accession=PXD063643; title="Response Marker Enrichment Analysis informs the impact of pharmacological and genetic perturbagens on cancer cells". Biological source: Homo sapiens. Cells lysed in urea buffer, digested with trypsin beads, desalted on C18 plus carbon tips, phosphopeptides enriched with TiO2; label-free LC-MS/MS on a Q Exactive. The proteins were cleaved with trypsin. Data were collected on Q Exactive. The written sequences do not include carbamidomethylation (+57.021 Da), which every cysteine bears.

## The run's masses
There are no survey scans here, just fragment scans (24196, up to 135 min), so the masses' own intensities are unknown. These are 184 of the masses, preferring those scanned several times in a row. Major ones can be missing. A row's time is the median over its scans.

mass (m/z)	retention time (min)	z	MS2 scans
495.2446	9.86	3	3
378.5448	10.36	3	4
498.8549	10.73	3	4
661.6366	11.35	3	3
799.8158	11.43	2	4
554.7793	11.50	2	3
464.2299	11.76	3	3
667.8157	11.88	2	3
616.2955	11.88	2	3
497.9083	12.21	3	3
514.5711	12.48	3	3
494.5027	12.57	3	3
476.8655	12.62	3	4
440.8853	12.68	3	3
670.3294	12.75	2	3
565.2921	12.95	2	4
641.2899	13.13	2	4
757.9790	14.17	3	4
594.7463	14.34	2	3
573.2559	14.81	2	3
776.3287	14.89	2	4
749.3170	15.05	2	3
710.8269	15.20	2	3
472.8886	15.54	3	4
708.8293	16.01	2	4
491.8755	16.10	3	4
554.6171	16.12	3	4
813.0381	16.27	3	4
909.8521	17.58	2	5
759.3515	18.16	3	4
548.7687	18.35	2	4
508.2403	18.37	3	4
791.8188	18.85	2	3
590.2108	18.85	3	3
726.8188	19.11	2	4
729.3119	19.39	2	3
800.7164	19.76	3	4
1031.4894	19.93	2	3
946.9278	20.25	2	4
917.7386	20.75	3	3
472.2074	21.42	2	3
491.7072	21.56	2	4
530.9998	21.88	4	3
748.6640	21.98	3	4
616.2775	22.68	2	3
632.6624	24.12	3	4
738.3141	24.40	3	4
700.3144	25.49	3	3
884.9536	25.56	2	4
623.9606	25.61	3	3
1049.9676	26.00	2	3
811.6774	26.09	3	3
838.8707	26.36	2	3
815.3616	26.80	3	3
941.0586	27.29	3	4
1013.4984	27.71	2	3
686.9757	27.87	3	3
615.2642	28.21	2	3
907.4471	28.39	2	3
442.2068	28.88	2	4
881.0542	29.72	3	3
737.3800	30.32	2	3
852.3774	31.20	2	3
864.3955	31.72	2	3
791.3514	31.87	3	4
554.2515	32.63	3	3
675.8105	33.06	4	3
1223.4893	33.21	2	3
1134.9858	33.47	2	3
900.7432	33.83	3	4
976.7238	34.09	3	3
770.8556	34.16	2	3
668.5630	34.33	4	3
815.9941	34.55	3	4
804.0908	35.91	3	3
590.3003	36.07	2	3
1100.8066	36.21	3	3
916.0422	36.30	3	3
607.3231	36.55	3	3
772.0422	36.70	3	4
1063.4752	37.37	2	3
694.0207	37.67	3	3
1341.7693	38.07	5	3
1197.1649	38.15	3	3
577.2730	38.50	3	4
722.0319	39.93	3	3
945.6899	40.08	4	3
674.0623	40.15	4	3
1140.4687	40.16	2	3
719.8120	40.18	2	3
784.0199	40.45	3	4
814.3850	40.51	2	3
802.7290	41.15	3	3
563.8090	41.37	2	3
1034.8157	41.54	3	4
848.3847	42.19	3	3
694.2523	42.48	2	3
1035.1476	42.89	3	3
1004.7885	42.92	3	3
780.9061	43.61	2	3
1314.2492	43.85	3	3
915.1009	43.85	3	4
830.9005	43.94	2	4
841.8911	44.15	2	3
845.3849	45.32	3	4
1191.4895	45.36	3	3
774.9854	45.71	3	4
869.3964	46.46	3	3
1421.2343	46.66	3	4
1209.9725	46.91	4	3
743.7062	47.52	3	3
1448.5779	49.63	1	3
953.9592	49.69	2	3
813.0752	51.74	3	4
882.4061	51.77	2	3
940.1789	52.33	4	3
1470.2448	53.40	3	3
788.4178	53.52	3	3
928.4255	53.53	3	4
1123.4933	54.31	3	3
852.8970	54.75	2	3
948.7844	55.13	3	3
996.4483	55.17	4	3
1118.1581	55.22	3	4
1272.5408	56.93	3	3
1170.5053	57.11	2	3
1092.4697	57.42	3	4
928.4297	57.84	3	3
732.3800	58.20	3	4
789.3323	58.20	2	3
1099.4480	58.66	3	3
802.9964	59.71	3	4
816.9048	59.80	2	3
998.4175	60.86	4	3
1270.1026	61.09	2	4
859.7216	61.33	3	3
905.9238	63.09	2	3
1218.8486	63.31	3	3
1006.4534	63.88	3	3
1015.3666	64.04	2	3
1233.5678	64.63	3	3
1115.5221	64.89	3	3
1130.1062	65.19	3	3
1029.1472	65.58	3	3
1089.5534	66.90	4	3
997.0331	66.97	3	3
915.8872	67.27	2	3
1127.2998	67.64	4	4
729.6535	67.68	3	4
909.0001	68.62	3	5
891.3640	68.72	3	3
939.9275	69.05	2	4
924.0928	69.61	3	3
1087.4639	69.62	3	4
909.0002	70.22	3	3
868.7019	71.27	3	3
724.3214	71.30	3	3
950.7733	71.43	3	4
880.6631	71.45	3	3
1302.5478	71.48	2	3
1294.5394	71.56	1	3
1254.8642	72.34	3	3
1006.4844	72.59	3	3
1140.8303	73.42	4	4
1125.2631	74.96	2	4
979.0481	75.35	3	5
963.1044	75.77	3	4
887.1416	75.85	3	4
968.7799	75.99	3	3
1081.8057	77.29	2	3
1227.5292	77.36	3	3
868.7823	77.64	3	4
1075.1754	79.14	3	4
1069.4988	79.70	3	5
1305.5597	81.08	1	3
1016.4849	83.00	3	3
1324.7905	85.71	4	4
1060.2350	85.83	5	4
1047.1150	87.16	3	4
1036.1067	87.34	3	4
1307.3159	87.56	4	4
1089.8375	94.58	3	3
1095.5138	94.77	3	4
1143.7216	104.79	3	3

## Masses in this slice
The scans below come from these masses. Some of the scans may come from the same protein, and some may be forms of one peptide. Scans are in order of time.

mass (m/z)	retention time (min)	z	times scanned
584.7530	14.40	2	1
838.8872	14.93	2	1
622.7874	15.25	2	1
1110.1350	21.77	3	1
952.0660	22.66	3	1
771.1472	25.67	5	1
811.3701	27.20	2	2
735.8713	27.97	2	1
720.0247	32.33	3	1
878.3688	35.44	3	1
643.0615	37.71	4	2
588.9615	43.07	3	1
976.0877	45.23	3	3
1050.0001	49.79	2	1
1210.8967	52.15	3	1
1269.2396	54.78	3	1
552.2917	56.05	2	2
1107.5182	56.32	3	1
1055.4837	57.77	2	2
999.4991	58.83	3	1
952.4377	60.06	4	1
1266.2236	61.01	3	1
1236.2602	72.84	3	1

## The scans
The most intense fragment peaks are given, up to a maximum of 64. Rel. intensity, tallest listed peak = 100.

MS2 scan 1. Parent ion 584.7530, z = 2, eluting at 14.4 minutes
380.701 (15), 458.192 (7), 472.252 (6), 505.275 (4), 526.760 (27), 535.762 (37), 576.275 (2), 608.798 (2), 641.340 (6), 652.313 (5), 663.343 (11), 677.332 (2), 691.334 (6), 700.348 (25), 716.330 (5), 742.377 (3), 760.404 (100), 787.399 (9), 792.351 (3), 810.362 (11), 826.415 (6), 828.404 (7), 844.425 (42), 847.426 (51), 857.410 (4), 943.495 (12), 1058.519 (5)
Candidate sequences:
#1 GS(ph)PSPASVSSGR (probable, 85%)
#2 something else (unlikely, 15%)
Peak annotations:
m/z 380.701: y8^2+
m/z 505.275: y5
m/z 535.762: parent-98^2+
m/z 663.343: y7
m/z 742.377: y8-18
m/z 760.404: y8
m/z 847.426: y9

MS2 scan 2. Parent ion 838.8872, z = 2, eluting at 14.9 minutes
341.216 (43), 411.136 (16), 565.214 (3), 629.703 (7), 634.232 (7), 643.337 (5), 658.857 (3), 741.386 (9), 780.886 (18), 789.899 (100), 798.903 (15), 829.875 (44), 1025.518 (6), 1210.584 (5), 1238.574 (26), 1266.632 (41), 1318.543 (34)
Candidate sequences:
#1 SRS(ph)PGSPVGEGTGSPPK (likely, 75%)
#2 S(ph)RSPGSPVGEGTGSPPK (unlikely, 10%)
#3 something else (unlikely, 15%)
The doubt is over which residue is modified.
Peak annotations, assuming the first:
m/z 341.216: y3
m/z 411.136: b3
m/z 565.214: b5
m/z 634.232: b6-18
m/z 643.337: y7
m/z 789.899: parent-98^2+
m/z 829.875: parent-18^2+
m/z 1025.518: y11
m/z 1238.574: b14-98
m/z 1266.632: y14
m/z 1318.543: b14-18

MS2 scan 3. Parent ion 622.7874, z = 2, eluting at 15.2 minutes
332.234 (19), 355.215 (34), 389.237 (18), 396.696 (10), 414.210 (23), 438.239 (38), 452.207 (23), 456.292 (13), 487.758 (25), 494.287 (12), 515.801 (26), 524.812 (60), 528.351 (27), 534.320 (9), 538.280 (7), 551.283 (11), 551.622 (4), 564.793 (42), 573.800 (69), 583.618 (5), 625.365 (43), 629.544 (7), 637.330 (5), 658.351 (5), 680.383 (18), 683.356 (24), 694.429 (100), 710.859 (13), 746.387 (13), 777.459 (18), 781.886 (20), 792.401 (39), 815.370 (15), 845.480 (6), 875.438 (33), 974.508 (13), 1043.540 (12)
Candidate sequences:
#1 ATVT(ph)PS(ph)PVKGK (confident, 99%)
Peak annotations:
m/z 332.234: y3
m/z 487.758: y9-98^2+
m/z 528.351: y5
m/z 538.280: y10-98^2+
m/z 573.800: parent-98^2+
m/z 694.429: y7-98
m/z 792.401: y7
m/z 815.370: b8-98
m/z 875.438: y8-98
m/z 974.508: y9-98

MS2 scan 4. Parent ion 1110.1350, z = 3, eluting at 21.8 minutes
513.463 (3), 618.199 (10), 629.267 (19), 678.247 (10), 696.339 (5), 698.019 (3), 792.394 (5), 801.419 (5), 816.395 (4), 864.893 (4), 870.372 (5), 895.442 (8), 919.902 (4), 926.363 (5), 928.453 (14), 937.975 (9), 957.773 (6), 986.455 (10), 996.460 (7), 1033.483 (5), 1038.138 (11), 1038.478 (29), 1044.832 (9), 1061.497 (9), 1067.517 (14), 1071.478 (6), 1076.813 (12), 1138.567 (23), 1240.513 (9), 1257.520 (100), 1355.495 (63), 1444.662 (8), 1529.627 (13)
Candidate sequences:
#1 KDPAFGGKHEAPSS(ph)PISGQPCGDDQNAS(ph)PSK as its M+2 isotope (possible, 40%)
#2 KDPAFGGKHEAPSS(ph)PISGQPCGDDQNASPS(ph)K as its M+2 isotope (unlikely, 10%)
#3 KDPAFGGKHEAPS(ph)SPISGQPCGDDQNAS(ph)PSK as its M+2 isotope (unlikely, 5%)
#4 something else (possible, 45%)
The doubt is over which residue is modified.
Peak annotations, assuming the first:
m/z 629.267: y12-98^2+
m/z 678.247: y12^2+
m/z 696.339: b14-98^2+
m/z 801.419: b8
m/z 926.363: y8
m/z 986.455: b19^2+
m/z 1067.517: b10
m/z 1076.813: parent-98^3+
m/z 1138.567: b11
m/z 1257.520: y12-98
m/z 1355.495: y12
m/z 1529.627: y15-98

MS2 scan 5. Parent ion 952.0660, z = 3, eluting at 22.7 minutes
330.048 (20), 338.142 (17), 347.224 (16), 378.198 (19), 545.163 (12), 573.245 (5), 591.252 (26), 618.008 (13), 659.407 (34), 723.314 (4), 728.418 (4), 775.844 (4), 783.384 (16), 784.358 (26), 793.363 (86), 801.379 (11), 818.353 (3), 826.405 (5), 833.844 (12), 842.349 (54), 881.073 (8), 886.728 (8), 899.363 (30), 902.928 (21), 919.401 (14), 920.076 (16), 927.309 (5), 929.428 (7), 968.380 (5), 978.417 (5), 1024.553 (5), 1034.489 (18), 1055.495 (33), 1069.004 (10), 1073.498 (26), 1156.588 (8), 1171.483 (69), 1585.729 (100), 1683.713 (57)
Candidate sequences:
#1 HEAPSS(ph)PISGQPCGDDQNAS(ph)PSKLSK (likely, 70%)
#2 HEAPS(ph)SPISGQPCGDDQNAS(ph)PSKLSK (unlikely, 15%)
The doubt is over which residue is modified.
Peak annotations, assuming the first:
m/z 338.142: b3
m/z 347.224: y3
m/z 545.163: int(PCGDD)
m/z 591.252: b6-98
m/z 659.407: y6
m/z 728.418: y7-98
m/z 793.363: y15-98^2+
m/z 801.379: b8-98
m/z 826.405: y7
m/z 833.844: y15-17^2+
m/z 842.349: y15^2+
m/z 899.363: b8
m/z 919.401: parent-98^3+
m/z 929.428: y18-98^2+
m/z 968.380: b9-18
m/z 978.417: y18^2+
m/z 1034.489: y20-98^2+
m/z 1073.498: b11-98
m/z 1156.588: y11-98
m/z 1171.483: b11
m/z 1585.729: y15-98
m/z 1683.713: y15

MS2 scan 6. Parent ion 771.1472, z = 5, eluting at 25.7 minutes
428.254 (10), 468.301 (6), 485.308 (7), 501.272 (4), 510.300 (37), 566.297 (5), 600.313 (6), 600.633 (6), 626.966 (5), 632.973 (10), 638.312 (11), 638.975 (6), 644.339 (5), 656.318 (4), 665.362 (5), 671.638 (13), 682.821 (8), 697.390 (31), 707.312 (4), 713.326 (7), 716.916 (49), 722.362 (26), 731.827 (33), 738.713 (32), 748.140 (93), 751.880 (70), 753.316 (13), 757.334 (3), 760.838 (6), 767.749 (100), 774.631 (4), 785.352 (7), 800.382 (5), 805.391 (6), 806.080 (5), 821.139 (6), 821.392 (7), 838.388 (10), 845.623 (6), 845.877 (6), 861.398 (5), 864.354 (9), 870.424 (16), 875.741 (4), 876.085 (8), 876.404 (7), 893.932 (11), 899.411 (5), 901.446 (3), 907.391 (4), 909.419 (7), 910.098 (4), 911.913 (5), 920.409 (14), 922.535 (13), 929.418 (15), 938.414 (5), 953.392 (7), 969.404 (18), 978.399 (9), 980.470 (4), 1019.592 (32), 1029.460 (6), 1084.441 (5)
Candidate sequences:
#1 ESEKS(ph)LENETLNKEEDCHS(ph)PTSKPPKPDQPLK (unlikely, 35%)
#2 ES(ph)EKSLENETLNKEEDCHS(ph)PTSKPPKPDQPLK (unlikely, 30%)
#3 ESEKS(ph)LENET(ph)LNKEEDCHSPTSKPPKPDQPLK (unlikely, 10%)
#4 ES(ph)EKSLENET(ph)LNKEEDCHSPTSKPPKPDQPLK (unlikely, 10%)
#5 something else (unlikely, 15%)
The doubt is over which residue is modified.
Peak annotations, assuming the first:
m/z 485.308: y4
m/z 510.300: y9^2+
m/z 566.297: int(PKPDQ)
m/z 632.973: y16^3+
m/z 656.318: b6-98
m/z 697.390: y6
m/z 716.916: y13^2+
m/z 757.334: y19^3+
m/z 767.749: parent-17^5+
m/z 785.352: b7-98
m/z 875.741: y22^3+
m/z 899.411: b8-98
m/z 909.419: y23^3+
m/z 922.535: y8
m/z 929.418: b16-98^2+
m/z 969.404: b16-18^2+
m/z 978.399: b16^2+
m/z 1019.592: y9

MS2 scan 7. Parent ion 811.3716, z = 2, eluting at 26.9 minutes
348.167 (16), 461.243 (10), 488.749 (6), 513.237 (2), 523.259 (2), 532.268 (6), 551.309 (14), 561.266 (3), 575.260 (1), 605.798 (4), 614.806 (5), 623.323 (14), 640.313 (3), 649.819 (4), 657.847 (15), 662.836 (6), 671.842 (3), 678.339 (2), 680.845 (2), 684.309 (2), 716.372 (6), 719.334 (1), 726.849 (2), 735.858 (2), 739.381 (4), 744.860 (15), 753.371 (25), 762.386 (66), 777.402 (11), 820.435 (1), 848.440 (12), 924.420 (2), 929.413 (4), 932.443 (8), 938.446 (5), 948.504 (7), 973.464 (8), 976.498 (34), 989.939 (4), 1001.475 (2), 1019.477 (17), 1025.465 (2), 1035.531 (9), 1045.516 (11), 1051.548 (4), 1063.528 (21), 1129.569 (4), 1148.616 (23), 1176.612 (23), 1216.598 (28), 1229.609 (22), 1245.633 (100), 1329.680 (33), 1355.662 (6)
Candidate sequences:
#1 GHLSRPEAQSLS(ph)PY (confident, 99%)
Peak annotations:
m/z 461.243: y4-98
m/z 488.749: b9^2+
m/z 523.259: b10-18^2+
m/z 532.268: b10^2+
m/z 551.309: b5
m/z 623.323: b12-98^2+
m/z 671.842: b13-98^2+
m/z 762.386: parent-98^2+
m/z 777.402: b7
m/z 848.440: b8
m/z 948.504: a9
m/z 973.464: y9-98
m/z 976.498: b9
m/z 1035.531: a10
m/z 1045.516: b10-18
m/z 1063.528: b10
m/z 1129.569: y10-98
m/z 1148.616: a11
m/z 1176.612: b11
m/z 1216.598: y11-98
m/z 1245.633: b12-98
m/z 1329.680: y12-98

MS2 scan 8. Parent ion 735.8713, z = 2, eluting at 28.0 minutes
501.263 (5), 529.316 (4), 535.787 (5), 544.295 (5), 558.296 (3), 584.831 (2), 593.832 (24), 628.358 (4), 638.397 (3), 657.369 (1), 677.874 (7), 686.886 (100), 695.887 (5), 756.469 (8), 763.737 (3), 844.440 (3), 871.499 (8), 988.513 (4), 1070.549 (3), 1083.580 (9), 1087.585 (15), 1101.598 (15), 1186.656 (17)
Candidate sequences:
#1 SVVS(ph)FDKVKEPR (confident, 99%)
Peak annotations:
m/z 529.316: y4
m/z 544.295: y9-98^2+
m/z 593.832: y10-98^2+
m/z 686.886: parent-98^2+
m/z 756.469: y6
m/z 844.440: b8-98
m/z 871.499: y7
m/z 1070.549: b9
m/z 1087.585: y9-98
m/z 1101.598: b10-98
m/z 1186.656: y10-98

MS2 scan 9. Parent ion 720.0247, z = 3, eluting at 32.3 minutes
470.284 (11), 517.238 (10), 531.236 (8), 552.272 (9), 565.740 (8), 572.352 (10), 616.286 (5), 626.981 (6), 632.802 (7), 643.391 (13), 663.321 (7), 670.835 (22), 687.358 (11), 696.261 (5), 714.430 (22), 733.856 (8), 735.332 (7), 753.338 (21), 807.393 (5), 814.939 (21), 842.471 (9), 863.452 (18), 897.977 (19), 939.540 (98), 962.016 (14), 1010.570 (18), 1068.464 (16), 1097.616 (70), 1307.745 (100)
Candidate sequences:
#1 HGAPS(ph)PSHPISAPQAAAAAALR (probable, 95%)
Peak annotations:
m/z 531.236: b10^2+
m/z 565.740: b11-18^2+
m/z 572.352: y6
m/z 616.286: b7-98
m/z 643.391: y7
m/z 687.358: parent-98^3+
m/z 696.261: b7-18
m/z 714.430: y8
m/z 753.338: b8-98
m/z 814.939: y17^2+
m/z 842.471: y9
m/z 897.977: y19-98^2+
m/z 939.540: y10
m/z 962.016: y21-98^2+
m/z 1010.570: y11
m/z 1097.616: y12
m/z 1307.745: y14

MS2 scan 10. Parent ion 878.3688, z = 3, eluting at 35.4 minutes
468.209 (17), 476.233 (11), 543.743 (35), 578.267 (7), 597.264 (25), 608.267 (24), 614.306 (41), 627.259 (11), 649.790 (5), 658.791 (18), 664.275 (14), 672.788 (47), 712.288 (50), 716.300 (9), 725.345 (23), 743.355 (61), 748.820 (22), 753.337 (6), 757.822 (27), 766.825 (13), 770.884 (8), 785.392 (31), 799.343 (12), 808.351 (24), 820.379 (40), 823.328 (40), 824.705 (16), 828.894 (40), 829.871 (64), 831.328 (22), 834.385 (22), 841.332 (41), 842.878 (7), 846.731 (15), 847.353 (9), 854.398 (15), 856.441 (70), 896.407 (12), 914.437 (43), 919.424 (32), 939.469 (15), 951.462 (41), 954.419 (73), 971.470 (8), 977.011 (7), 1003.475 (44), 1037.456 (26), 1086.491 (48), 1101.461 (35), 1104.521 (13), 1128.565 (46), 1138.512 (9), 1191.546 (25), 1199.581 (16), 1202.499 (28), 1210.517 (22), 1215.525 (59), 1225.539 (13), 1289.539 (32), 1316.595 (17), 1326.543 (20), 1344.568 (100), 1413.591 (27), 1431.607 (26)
Candidate sequences:
#1 SKDHFGLEGDEESTM(ox)LEDSVS(ph)PK (probable, 85%)
#2 SKDHFGLEGDEESTM(ox)LEDS(ph)VSPK (unlikely, 10%)
The doubt is over which residue is modified.
Peak annotations, assuming the first:
m/z 543.743: b10^2+
m/z 597.264: y5
m/z 608.267: b11^2+
m/z 614.306: y6-98
m/z 664.275: b12-17^2+
m/z 672.788: b12^2+
m/z 712.288: y6
m/z 716.300: b13^2+
m/z 743.355: y7-98
m/z 757.822: b14-18^2+
m/z 766.825: b14^2+
m/z 785.392: b7
m/z 823.328: y7-18
m/z 831.328: b15-18^2+
m/z 841.332: y7
m/z 856.441: y8-98
m/z 914.437: b8
m/z 954.419: y8
m/z 971.470: b9
m/z 1003.475: y9-98
m/z 1037.456: y9-64
m/z 1086.491: b10
m/z 1101.461: y9
m/z 1104.521: y10-98
m/z 1191.546: y11-98
m/z 1202.499: y10
m/z 1215.525: b11
m/z 1225.539: y11-64
m/z 1289.539: y11
m/z 1326.543: b12-18
m/z 1344.568: b12
m/z 1413.591: b13-18
m/z 1431.607: b13

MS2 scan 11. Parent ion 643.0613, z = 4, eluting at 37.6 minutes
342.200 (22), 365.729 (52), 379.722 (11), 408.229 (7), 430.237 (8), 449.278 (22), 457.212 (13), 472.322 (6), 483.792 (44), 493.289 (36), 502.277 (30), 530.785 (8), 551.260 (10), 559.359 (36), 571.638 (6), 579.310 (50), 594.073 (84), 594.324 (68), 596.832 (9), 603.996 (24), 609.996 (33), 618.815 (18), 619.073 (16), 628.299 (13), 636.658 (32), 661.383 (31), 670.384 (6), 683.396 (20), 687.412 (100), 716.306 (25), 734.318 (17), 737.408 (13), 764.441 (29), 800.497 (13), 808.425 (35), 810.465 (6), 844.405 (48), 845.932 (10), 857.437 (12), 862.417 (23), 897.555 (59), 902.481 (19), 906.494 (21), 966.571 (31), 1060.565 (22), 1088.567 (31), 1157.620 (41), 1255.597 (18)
Candidate sequences:
#1 RPAPAVS(ph)PGSWKPGPPGS(ph)PRPWK (confident, 99%)
Peak annotations:
m/z 342.200: y5^2+
m/z 379.722: b8-98^2+
m/z 408.229: b9-98^2+
m/z 430.237: y3
m/z 457.212: b9^2+
m/z 493.289: b5
m/z 502.277: y9-98^2+
m/z 530.785: y10-98^2+
m/z 551.260: y9^2+
m/z 579.310: y11-98^2+
m/z 628.299: y11^2+
m/z 661.383: b7-98
m/z 683.396: y5
m/z 808.425: y15-98^2+
m/z 902.481: b10-98
m/z 906.494: y8-98
m/z 1060.565: y10-98
m/z 1088.567: b11-98
m/z 1157.620: y11-98
m/z 1255.597: y11

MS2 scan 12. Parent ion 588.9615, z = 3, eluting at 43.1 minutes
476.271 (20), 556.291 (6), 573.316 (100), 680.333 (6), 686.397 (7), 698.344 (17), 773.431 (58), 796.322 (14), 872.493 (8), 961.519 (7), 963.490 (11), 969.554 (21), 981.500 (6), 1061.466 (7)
Candidate sequences:
#1 S(ph)ASVNKEPVSLPGIMR (possible, 60%)
#2 SAS(ph)VNKEPVSLPGIMR (unlikely, 30%)
The doubt is over which residue is modified.
Peak annotations, assuming the first:
m/z 556.291: y5-17
m/z 573.316: y5
m/z 686.397: y6
m/z 698.344: b7-98
m/z 773.431: y7
m/z 796.322: b7
m/z 872.493: y8
m/z 969.554: y9
m/z 981.500: b10-98
m/z 1061.466: b10-18

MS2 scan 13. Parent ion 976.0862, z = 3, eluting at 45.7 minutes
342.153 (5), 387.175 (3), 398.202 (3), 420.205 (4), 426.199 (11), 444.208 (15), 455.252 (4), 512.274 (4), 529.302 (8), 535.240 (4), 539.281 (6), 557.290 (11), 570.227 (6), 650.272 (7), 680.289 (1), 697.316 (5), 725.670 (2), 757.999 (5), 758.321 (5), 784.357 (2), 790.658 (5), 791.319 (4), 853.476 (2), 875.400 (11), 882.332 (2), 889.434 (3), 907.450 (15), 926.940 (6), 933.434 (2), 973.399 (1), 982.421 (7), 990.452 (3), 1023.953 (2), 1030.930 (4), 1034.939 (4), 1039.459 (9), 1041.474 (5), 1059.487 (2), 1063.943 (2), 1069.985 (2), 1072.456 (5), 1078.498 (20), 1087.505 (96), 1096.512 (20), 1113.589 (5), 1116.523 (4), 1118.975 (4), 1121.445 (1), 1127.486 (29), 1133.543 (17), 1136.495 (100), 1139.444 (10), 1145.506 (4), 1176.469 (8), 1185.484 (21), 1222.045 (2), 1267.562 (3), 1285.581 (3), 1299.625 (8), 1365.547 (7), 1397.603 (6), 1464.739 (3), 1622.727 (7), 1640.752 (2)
Candidate sequences:
#1 TGDLGIPPNPEDRS(ph)PS(ph)PEPIYNSEGK (probable, 90%)
Peak annotations:
m/z 420.205: y4
m/z 426.199: b5-18
m/z 444.208: b5
m/z 539.281: b6-18
m/z 557.290: b6
m/z 650.272: int(PPNPED)
m/z 680.289: y6-17
m/z 697.316: y6
m/z 889.434: y8-18
m/z 907.450: y8
m/z 982.421: y17-98^2+
m/z 1116.523: y10-17
m/z 1133.543: y10
m/z 1136.495: y20-98^2+
m/z 1176.469: y20-18^2+
m/z 1185.484: y20^2+
m/z 1299.625: y12-98
m/z 1397.603: y12
m/z 1622.727: y14-98

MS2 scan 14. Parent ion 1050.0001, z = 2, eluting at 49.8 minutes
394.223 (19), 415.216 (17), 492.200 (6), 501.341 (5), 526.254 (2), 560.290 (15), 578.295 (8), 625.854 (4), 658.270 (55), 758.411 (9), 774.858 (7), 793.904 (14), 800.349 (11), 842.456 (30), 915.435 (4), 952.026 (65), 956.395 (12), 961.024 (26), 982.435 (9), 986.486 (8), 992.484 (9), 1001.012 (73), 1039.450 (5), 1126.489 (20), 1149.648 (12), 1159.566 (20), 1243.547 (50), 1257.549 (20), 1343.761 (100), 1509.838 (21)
Candidate sequences:
#1 GPRT(ph)PS(ph)PPPPIPEDIALGK (probable, 90%)
Peak annotations:
m/z 394.223: b4-98
m/z 492.200: b4
m/z 501.341: y5
m/z 526.254: int(PEDIA)
m/z 658.270: b6-98
m/z 842.456: y8
m/z 1001.012: parent-98^2+
m/z 1149.648: y11
m/z 1159.566: b11-98
m/z 1257.549: b11
m/z 1343.761: y13
m/z 1509.838: y15-98

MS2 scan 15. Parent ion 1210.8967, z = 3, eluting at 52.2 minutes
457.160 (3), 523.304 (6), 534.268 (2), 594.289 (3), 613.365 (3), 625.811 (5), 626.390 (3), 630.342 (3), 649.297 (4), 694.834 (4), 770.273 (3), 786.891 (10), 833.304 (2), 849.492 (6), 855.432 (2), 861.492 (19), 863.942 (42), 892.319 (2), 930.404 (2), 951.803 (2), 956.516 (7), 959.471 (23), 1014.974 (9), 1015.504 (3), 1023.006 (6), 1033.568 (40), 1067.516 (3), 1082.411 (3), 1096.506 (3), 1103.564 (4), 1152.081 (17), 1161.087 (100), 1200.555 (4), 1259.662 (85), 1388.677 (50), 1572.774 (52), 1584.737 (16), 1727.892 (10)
Candidate sequences:
#1 SRIPS(ph)PLQPEMQGTPDDEPSEPEPSPSTLIYR (possible, 50%)
#2 S(ph)RIPSPLQPEMQGTPDDEPSEPEPSPSTLIYR (unlikely, 10%)
#3 something else (possible, 40%)
The doubt is over which residue is modified.
Peak annotations, assuming the first:
m/z 457.160: int(PDDE)
m/z 523.304: b5-98
m/z 630.342: y11^2+
m/z 786.891: y14^2+
m/z 849.492: y7
m/z 861.492: b8-98
m/z 959.471: b8
m/z 1014.974: y18^2+
m/z 1033.568: y9
m/z 1259.662: y11
m/z 1572.774: y14
m/z 1584.737: b14-18

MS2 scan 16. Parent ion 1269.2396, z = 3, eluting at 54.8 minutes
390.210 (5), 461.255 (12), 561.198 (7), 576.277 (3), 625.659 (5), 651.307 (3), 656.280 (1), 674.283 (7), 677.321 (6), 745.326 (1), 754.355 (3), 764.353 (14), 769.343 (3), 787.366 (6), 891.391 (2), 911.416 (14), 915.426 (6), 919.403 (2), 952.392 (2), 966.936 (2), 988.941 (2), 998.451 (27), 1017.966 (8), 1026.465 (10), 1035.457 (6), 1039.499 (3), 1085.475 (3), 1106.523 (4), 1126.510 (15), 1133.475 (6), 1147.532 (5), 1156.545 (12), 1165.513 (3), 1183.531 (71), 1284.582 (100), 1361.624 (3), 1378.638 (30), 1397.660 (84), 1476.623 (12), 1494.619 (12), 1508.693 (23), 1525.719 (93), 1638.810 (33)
Candidate sequences:
#1 STST(ph)PNVHMVSTTAPM(ox)DSNLIQLTGQSFSTDAAGSR (unlikely, 30%)
#2 STSTPNVHMVS(ph)TTAPM(ox)DSNLIQLTGQSFSTDAAGSR (unlikely, 15%)
#3 STS(ph)TPNVHMVSTTAPM(ox)DSNLIQLTGQSFSTDAAGSR (unlikely, 10%)
#4 S(ph)TSTPNVHMVSTTAPM(ox)DSNLIQLTGQSFSTDAAGSR (unlikely, 10%)
#5 something else (unlikely, 35%)
The doubt is over which residue is modified.
Peak annotations, assuming the first:
m/z 390.210: y4
m/z 561.198: int(PM(ox)DSN)
m/z 576.277: y6
m/z 674.283: int(PM(ox)DSNL)
m/z 677.321: y7
m/z 754.355: y15-18^2+
m/z 764.353: y8
m/z 911.416: y9
m/z 998.451: y10
m/z 1035.457: b20-98^2+
m/z 1126.510: y11
m/z 1147.532: y22-18^2+
m/z 1156.545: y22^2+
m/z 1165.513: y12-18
m/z 1183.531: y12
m/z 1284.582: y13
m/z 1397.660: y14
m/z 1476.623: b14-18
m/z 1494.619: b14
m/z 1508.693: y15-17
m/z 1525.719: y15
m/z 1638.810: y16

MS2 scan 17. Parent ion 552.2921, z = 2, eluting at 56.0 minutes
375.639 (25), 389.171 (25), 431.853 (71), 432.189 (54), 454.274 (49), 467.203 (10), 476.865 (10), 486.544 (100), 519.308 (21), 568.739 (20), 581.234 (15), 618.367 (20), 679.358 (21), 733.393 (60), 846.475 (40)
Candidate sequences:
#1 (ac)-SGALDVLQMK (probable, 90%)
Peak annotations:
m/z 618.367: y5
m/z 733.393: y6
m/z 846.475: y7

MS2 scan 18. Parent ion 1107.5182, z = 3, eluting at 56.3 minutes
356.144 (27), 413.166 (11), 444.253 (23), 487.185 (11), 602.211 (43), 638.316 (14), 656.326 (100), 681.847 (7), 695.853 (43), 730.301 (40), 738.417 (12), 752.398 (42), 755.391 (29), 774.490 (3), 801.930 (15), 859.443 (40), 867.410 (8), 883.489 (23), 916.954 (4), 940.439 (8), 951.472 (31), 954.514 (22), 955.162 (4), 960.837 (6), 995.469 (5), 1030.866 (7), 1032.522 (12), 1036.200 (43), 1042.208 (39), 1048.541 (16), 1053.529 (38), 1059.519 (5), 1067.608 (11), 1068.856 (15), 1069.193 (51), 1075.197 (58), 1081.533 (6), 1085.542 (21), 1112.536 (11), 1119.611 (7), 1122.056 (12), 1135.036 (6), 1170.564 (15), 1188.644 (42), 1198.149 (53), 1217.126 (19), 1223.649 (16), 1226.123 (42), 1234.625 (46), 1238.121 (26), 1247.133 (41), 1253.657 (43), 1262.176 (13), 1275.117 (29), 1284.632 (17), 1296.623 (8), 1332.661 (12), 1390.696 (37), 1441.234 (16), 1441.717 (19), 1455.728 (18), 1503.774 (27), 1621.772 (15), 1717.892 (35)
Candidate sequences:
#1 PEEMDKPLISLHLVDS(ph)DSS(ph)LAKVPDEAPK (possible, 60%)
#2 PEEMDKPLISLHLVDS(ph)DS(ph)SLAKVPDEAPK (unlikely, 35%)
The doubt is over which residue is modified.
Peak annotations, assuming the first:
m/z 356.144: b3
m/z 413.166: int(PDEA)
m/z 444.253: y4
m/z 487.185: b4
m/z 602.211: b5
m/z 638.316: y6-18
m/z 656.326: y6
m/z 695.853: b12^2+
m/z 730.301: b6
m/z 752.398: b13^2+
m/z 755.391: y7
m/z 801.930: b14^2+
m/z 859.443: b15^2+
m/z 883.489: y8
m/z 916.954: y17-98^2+
m/z 940.439: b8
m/z 951.472: b17-98^2+
m/z 954.514: y9
m/z 1053.529: b9
m/z 1067.608: y10
m/z 1085.542: y20-98^2+
m/z 1135.036: b20-98^2+
m/z 1170.564: b21-98^2+
m/z 1223.649: y12-98
m/z 1234.625: y11
m/z 1247.133: y23-98^2+
m/z 1253.657: b11
m/z 1332.661: b24-98^2+
m/z 1390.696: b12
m/z 1503.774: b13
m/z 1717.892: b15

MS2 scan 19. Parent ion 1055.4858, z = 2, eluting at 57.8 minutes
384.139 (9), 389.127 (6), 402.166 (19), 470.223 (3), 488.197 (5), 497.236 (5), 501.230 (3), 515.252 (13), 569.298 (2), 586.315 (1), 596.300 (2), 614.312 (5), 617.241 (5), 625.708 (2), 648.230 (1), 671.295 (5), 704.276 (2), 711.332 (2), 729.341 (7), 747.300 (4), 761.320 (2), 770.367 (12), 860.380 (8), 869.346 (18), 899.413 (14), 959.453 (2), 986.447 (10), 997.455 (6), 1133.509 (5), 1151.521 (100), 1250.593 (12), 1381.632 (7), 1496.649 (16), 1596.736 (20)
Candidate sequences:
#1 SRIM(ox)GLSESSSETSKLS(ph)SK (unlikely, 20%)
#2 VQDLSAGGQGS(ph)LTDSGPERR (unlikely, 20%)
#3 SRIM(ox)GLSESSSETSKLSS(ph)K (unlikely, 15%)
#4 something else (possible, 45%)
Peak annotations, assuming the first:
m/z 711.332: y6-18
m/z 729.341: y6
m/z 959.453: y8
m/z 1133.509: y10
m/z 1151.521: b11
m/z 1381.632: b13
m/z 1596.736: b15

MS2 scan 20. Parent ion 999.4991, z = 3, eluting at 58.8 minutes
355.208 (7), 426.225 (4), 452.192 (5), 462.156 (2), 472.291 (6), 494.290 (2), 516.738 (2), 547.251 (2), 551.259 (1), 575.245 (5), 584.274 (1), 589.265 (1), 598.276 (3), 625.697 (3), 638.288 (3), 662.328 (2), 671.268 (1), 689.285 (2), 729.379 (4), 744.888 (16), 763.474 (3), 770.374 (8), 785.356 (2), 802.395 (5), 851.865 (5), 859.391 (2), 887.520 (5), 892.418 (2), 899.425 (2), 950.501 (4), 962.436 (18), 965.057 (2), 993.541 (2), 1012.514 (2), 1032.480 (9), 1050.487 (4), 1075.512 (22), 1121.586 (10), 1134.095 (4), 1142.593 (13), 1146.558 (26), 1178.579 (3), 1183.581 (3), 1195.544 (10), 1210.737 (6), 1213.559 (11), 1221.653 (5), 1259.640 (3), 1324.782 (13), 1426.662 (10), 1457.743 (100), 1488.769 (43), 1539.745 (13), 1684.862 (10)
Candidate sequences:
#1 ADHQPLTEASYVNLPTIALCNTDSPLR (confident, 99%)
Peak annotations:
m/z 452.192: b4
m/z 472.291: y4
m/z 516.738: b10-18^2+
m/z 598.276: b11-18^2+
m/z 662.328: b6
m/z 729.379: y13^2+
m/z 770.374: b14^2+
m/z 802.395: y7
m/z 892.418: b8
m/z 962.436: y8
m/z 1032.480: b10-18
m/z 1050.487: b10
m/z 1075.512: y9
m/z 1146.558: y10
m/z 1195.544: b11-18
m/z 1213.559: b11
m/z 1259.640: y11
m/z 1426.662: b13
m/z 1457.743: y13
m/z 1539.745: b14
m/z 1684.862: y15

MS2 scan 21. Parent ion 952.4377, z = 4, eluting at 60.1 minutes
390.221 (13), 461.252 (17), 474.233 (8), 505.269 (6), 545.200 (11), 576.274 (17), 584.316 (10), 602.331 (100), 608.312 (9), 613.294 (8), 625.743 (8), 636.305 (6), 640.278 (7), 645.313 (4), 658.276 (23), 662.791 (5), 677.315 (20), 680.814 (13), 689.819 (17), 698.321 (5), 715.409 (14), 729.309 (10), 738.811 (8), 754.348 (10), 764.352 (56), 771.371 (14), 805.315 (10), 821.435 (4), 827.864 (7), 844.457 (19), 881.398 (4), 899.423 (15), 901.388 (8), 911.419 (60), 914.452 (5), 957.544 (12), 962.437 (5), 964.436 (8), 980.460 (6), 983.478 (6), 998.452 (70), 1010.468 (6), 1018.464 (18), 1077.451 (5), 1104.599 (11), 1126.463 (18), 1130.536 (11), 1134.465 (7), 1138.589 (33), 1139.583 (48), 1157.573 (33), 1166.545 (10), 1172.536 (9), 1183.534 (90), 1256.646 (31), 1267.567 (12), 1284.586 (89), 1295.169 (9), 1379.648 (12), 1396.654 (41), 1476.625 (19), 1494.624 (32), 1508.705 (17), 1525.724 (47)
Candidate sequences:
#1 STST(ph)PNVHMVSTTAPM(ox)DSNLIQLTGQSFSTDAAGSR as its M+1 isotope (unlikely, 35%)
#2 S(ph)TSTPNVHMVSTTAPM(ox)DSNLIQLTGQSFSTDAAGSR as its M+1 isotope (unlikely, 25%)
#3 STS(ph)TPNVHMVSTTAPM(ox)DSNLIQLTGQSFSTDAAGSR as its M+1 isotope (unlikely, 15%)
#4 ST(ph)STPNVHMVSTTAPM(ox)DSNLIQLTGQSFSTDAAGSR as its M+1 isotope (unlikely, 5%)
#5 something else (unlikely, 20%)
The doubt is over which residue is modified.
Peak annotations, assuming the first:
m/z 576.274: y6
m/z 677.315: y7
m/z 738.811: b14-18^2+
m/z 764.352: y8
m/z 911.419: y9
m/z 998.452: y10
m/z 1134.465: b10
m/z 1183.534: y12
m/z 1284.586: y13
m/z 1379.648: y14-18
m/z 1396.654: b14-98
m/z 1476.625: b14-18
m/z 1494.624: b14
m/z 1508.705: y15-17
m/z 1525.724: y15

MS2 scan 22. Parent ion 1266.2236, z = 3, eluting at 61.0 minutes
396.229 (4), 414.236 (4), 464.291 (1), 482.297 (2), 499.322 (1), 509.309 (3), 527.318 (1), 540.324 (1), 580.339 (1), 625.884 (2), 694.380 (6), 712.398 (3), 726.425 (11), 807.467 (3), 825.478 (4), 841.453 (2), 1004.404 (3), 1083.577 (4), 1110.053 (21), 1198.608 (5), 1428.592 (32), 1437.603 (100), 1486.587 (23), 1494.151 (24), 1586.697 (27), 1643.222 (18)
Candidate sequences:
#1 LGGSVLGQIPFLQNCEDEDS(ph)DEDDELDSVQHKK (probable, 90%)
Peak annotations:
m/z 414.236: b5
m/z 499.322: a6
m/z 509.309: b6-18
m/z 527.318: b6
m/z 540.324: y4
m/z 694.380: b8-18
m/z 712.398: b8
m/z 726.425: y6
m/z 807.467: b9-18
m/z 825.478: b9
m/z 841.453: y7
m/z 1083.577: y9
m/z 1198.608: y10
m/z 1437.603: y24-98^2+
m/z 1486.587: y24^2+
m/z 1494.151: y25-98^2+
m/z 1586.697: y27-98^2+
m/z 1643.222: y28-98^2+

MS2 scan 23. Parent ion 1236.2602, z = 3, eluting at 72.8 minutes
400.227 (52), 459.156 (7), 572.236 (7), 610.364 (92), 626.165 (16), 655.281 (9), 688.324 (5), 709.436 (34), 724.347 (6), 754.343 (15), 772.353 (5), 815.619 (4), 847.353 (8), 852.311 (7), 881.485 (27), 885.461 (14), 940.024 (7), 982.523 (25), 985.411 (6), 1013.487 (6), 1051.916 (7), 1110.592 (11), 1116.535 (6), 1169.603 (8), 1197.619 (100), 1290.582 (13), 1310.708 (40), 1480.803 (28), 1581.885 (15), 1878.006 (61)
Candidate sequences:
#1 S(ph)MEELTVIQCTSQELPAQTGLLSQTGDVPLPAGR (possible, 60%)
#2 SMEELT(ph)VIQCTSQELPAQTGLLSQTGDVPLPAGR (unlikely, 10%)
#3 SMEELTVIQCTS(ph)QELPAQTGLLSQTGDVPLPAGR (unlikely, 10%)
#4 SMEELTVIQCT(ph)SQELPAQTGLLSQTGDVPLPAGR (unlikely, 5%)
The doubt is over which residue is modified.
Peak annotations, assuming the first:
m/z 400.227: y4
m/z 459.156: b4-98
m/z 572.236: b5-98
m/z 610.364: y6
m/z 709.436: y7
m/z 772.353: b7-98
m/z 852.311: b7-18
m/z 881.485: y9
m/z 982.523: y10
m/z 1013.487: b9-98
m/z 1110.592: y11
m/z 1197.619: y12
m/z 1310.708: y13
m/z 1480.803: y15
m/z 1878.006: y19

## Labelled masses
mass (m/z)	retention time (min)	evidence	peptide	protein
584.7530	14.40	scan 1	GS(ph)PSPASVSSGR	ARAF
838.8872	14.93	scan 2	SRS(ph)PGSPVGEGTGSPPK (site uncertain)	ADD1
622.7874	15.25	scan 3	ATVT(ph)PS(ph)PVKGK	NUCKS1
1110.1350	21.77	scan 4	KDPAFGGKHEAPSS(ph)PISGQPCGDDQNAS(ph)PSK as its M+2 isotope (only a guess)	NCOR1, if the peptide is right
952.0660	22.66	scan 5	HEAPSS(ph)PISGQPCGDDQNAS(ph)PSKLSK (site uncertain)	NCOR1
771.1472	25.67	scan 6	ESEKS(ph)LENETLNKEEDCHS(ph)PTSKPPKPDQPLK (only a guess)	EIF4B, if the peptide is right
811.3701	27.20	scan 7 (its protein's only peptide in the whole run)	GHLSRPEAQSLS(ph)PY	MTA2 (rests on one peptide)
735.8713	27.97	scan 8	SVVS(ph)FDKVKEPR	SAFB
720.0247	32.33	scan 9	HGAPS(ph)PSHPISAPQAAAAAALR	NUP214
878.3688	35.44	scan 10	SKDHFGLEGDEESTM(ox)LEDSVS(ph)PK (site uncertain)	TLN1
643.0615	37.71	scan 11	RPAPAVS(ph)PGSWKPGPPGS(ph)PRPWK	CHAMP1
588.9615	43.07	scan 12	S(ph)ASVNKEPVSLPGIMR (site uncertain)	LMO7
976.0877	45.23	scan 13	TGDLGIPPNPEDRS(ph)PS(ph)PEPIYNSEGK	SF1
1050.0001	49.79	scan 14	GPRT(ph)PS(ph)PPPPIPEDIALGK	ZC3H13
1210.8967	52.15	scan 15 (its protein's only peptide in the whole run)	SRIPS(ph)PLQPEMQGTPDDEPSEPEPSPSTLIYR (uncertain)	LIN37, if the peptide is right (rests on one peptide)
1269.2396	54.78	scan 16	STST(ph)PNVHMVSTTAPM(ox)DSNLIQLTGQSFSTDAAGSR (only a guess)	ARAF, if the peptide is right
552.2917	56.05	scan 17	(ac)-SGALDVLQMK	RPSA2 (or a close relative)
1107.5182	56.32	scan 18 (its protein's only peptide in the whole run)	PEEMDKPLISLHLVDS(ph)DSS(ph)LAKVPDEAPK (site uncertain)	STEAP3 (rests on one peptide)
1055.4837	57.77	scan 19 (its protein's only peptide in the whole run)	SRIM(ox)GLSESSSETSKLS(ph)SK (only a guess)	SCN9A, if the peptide is right (rests on one peptide)
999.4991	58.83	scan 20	ADHQPLTEASYVNLPTIALCNTDSPLR	RPSA2 (or a close relative)
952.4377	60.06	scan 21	STST(ph)PNVHMVSTTAPM(ox)DSNLIQLTGQSFSTDAAGSR as its M+1 isotope (site uncertain)	ARAF
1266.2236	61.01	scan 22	LGGSVLGQIPFLQNCEDEDS(ph)DEDDELDSVQHKK	STRN4
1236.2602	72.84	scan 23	S(ph)MEELTVIQCTSQELPAQTGLLSQTGDVPLPAGR (site uncertain)	Uncharacterized protein FLJ45252 (Q6ZSR9)

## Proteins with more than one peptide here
- Scans 1 and 21: 2 peptides of Serine/threonine-protein kinase A-Raf (ARAF, P10398). These scans cover residues 212-247 and 256-267 of its 606 residues. Scan 16 may belong here too.
- Scans 17 and 20: 2 peptides of Small ribosomal subunit protein uS2B (RPSA2, A0A8I5KQE6). These scans cover residues 2-11 and 129-155 of its 295 residues. Each could also come from a close relative.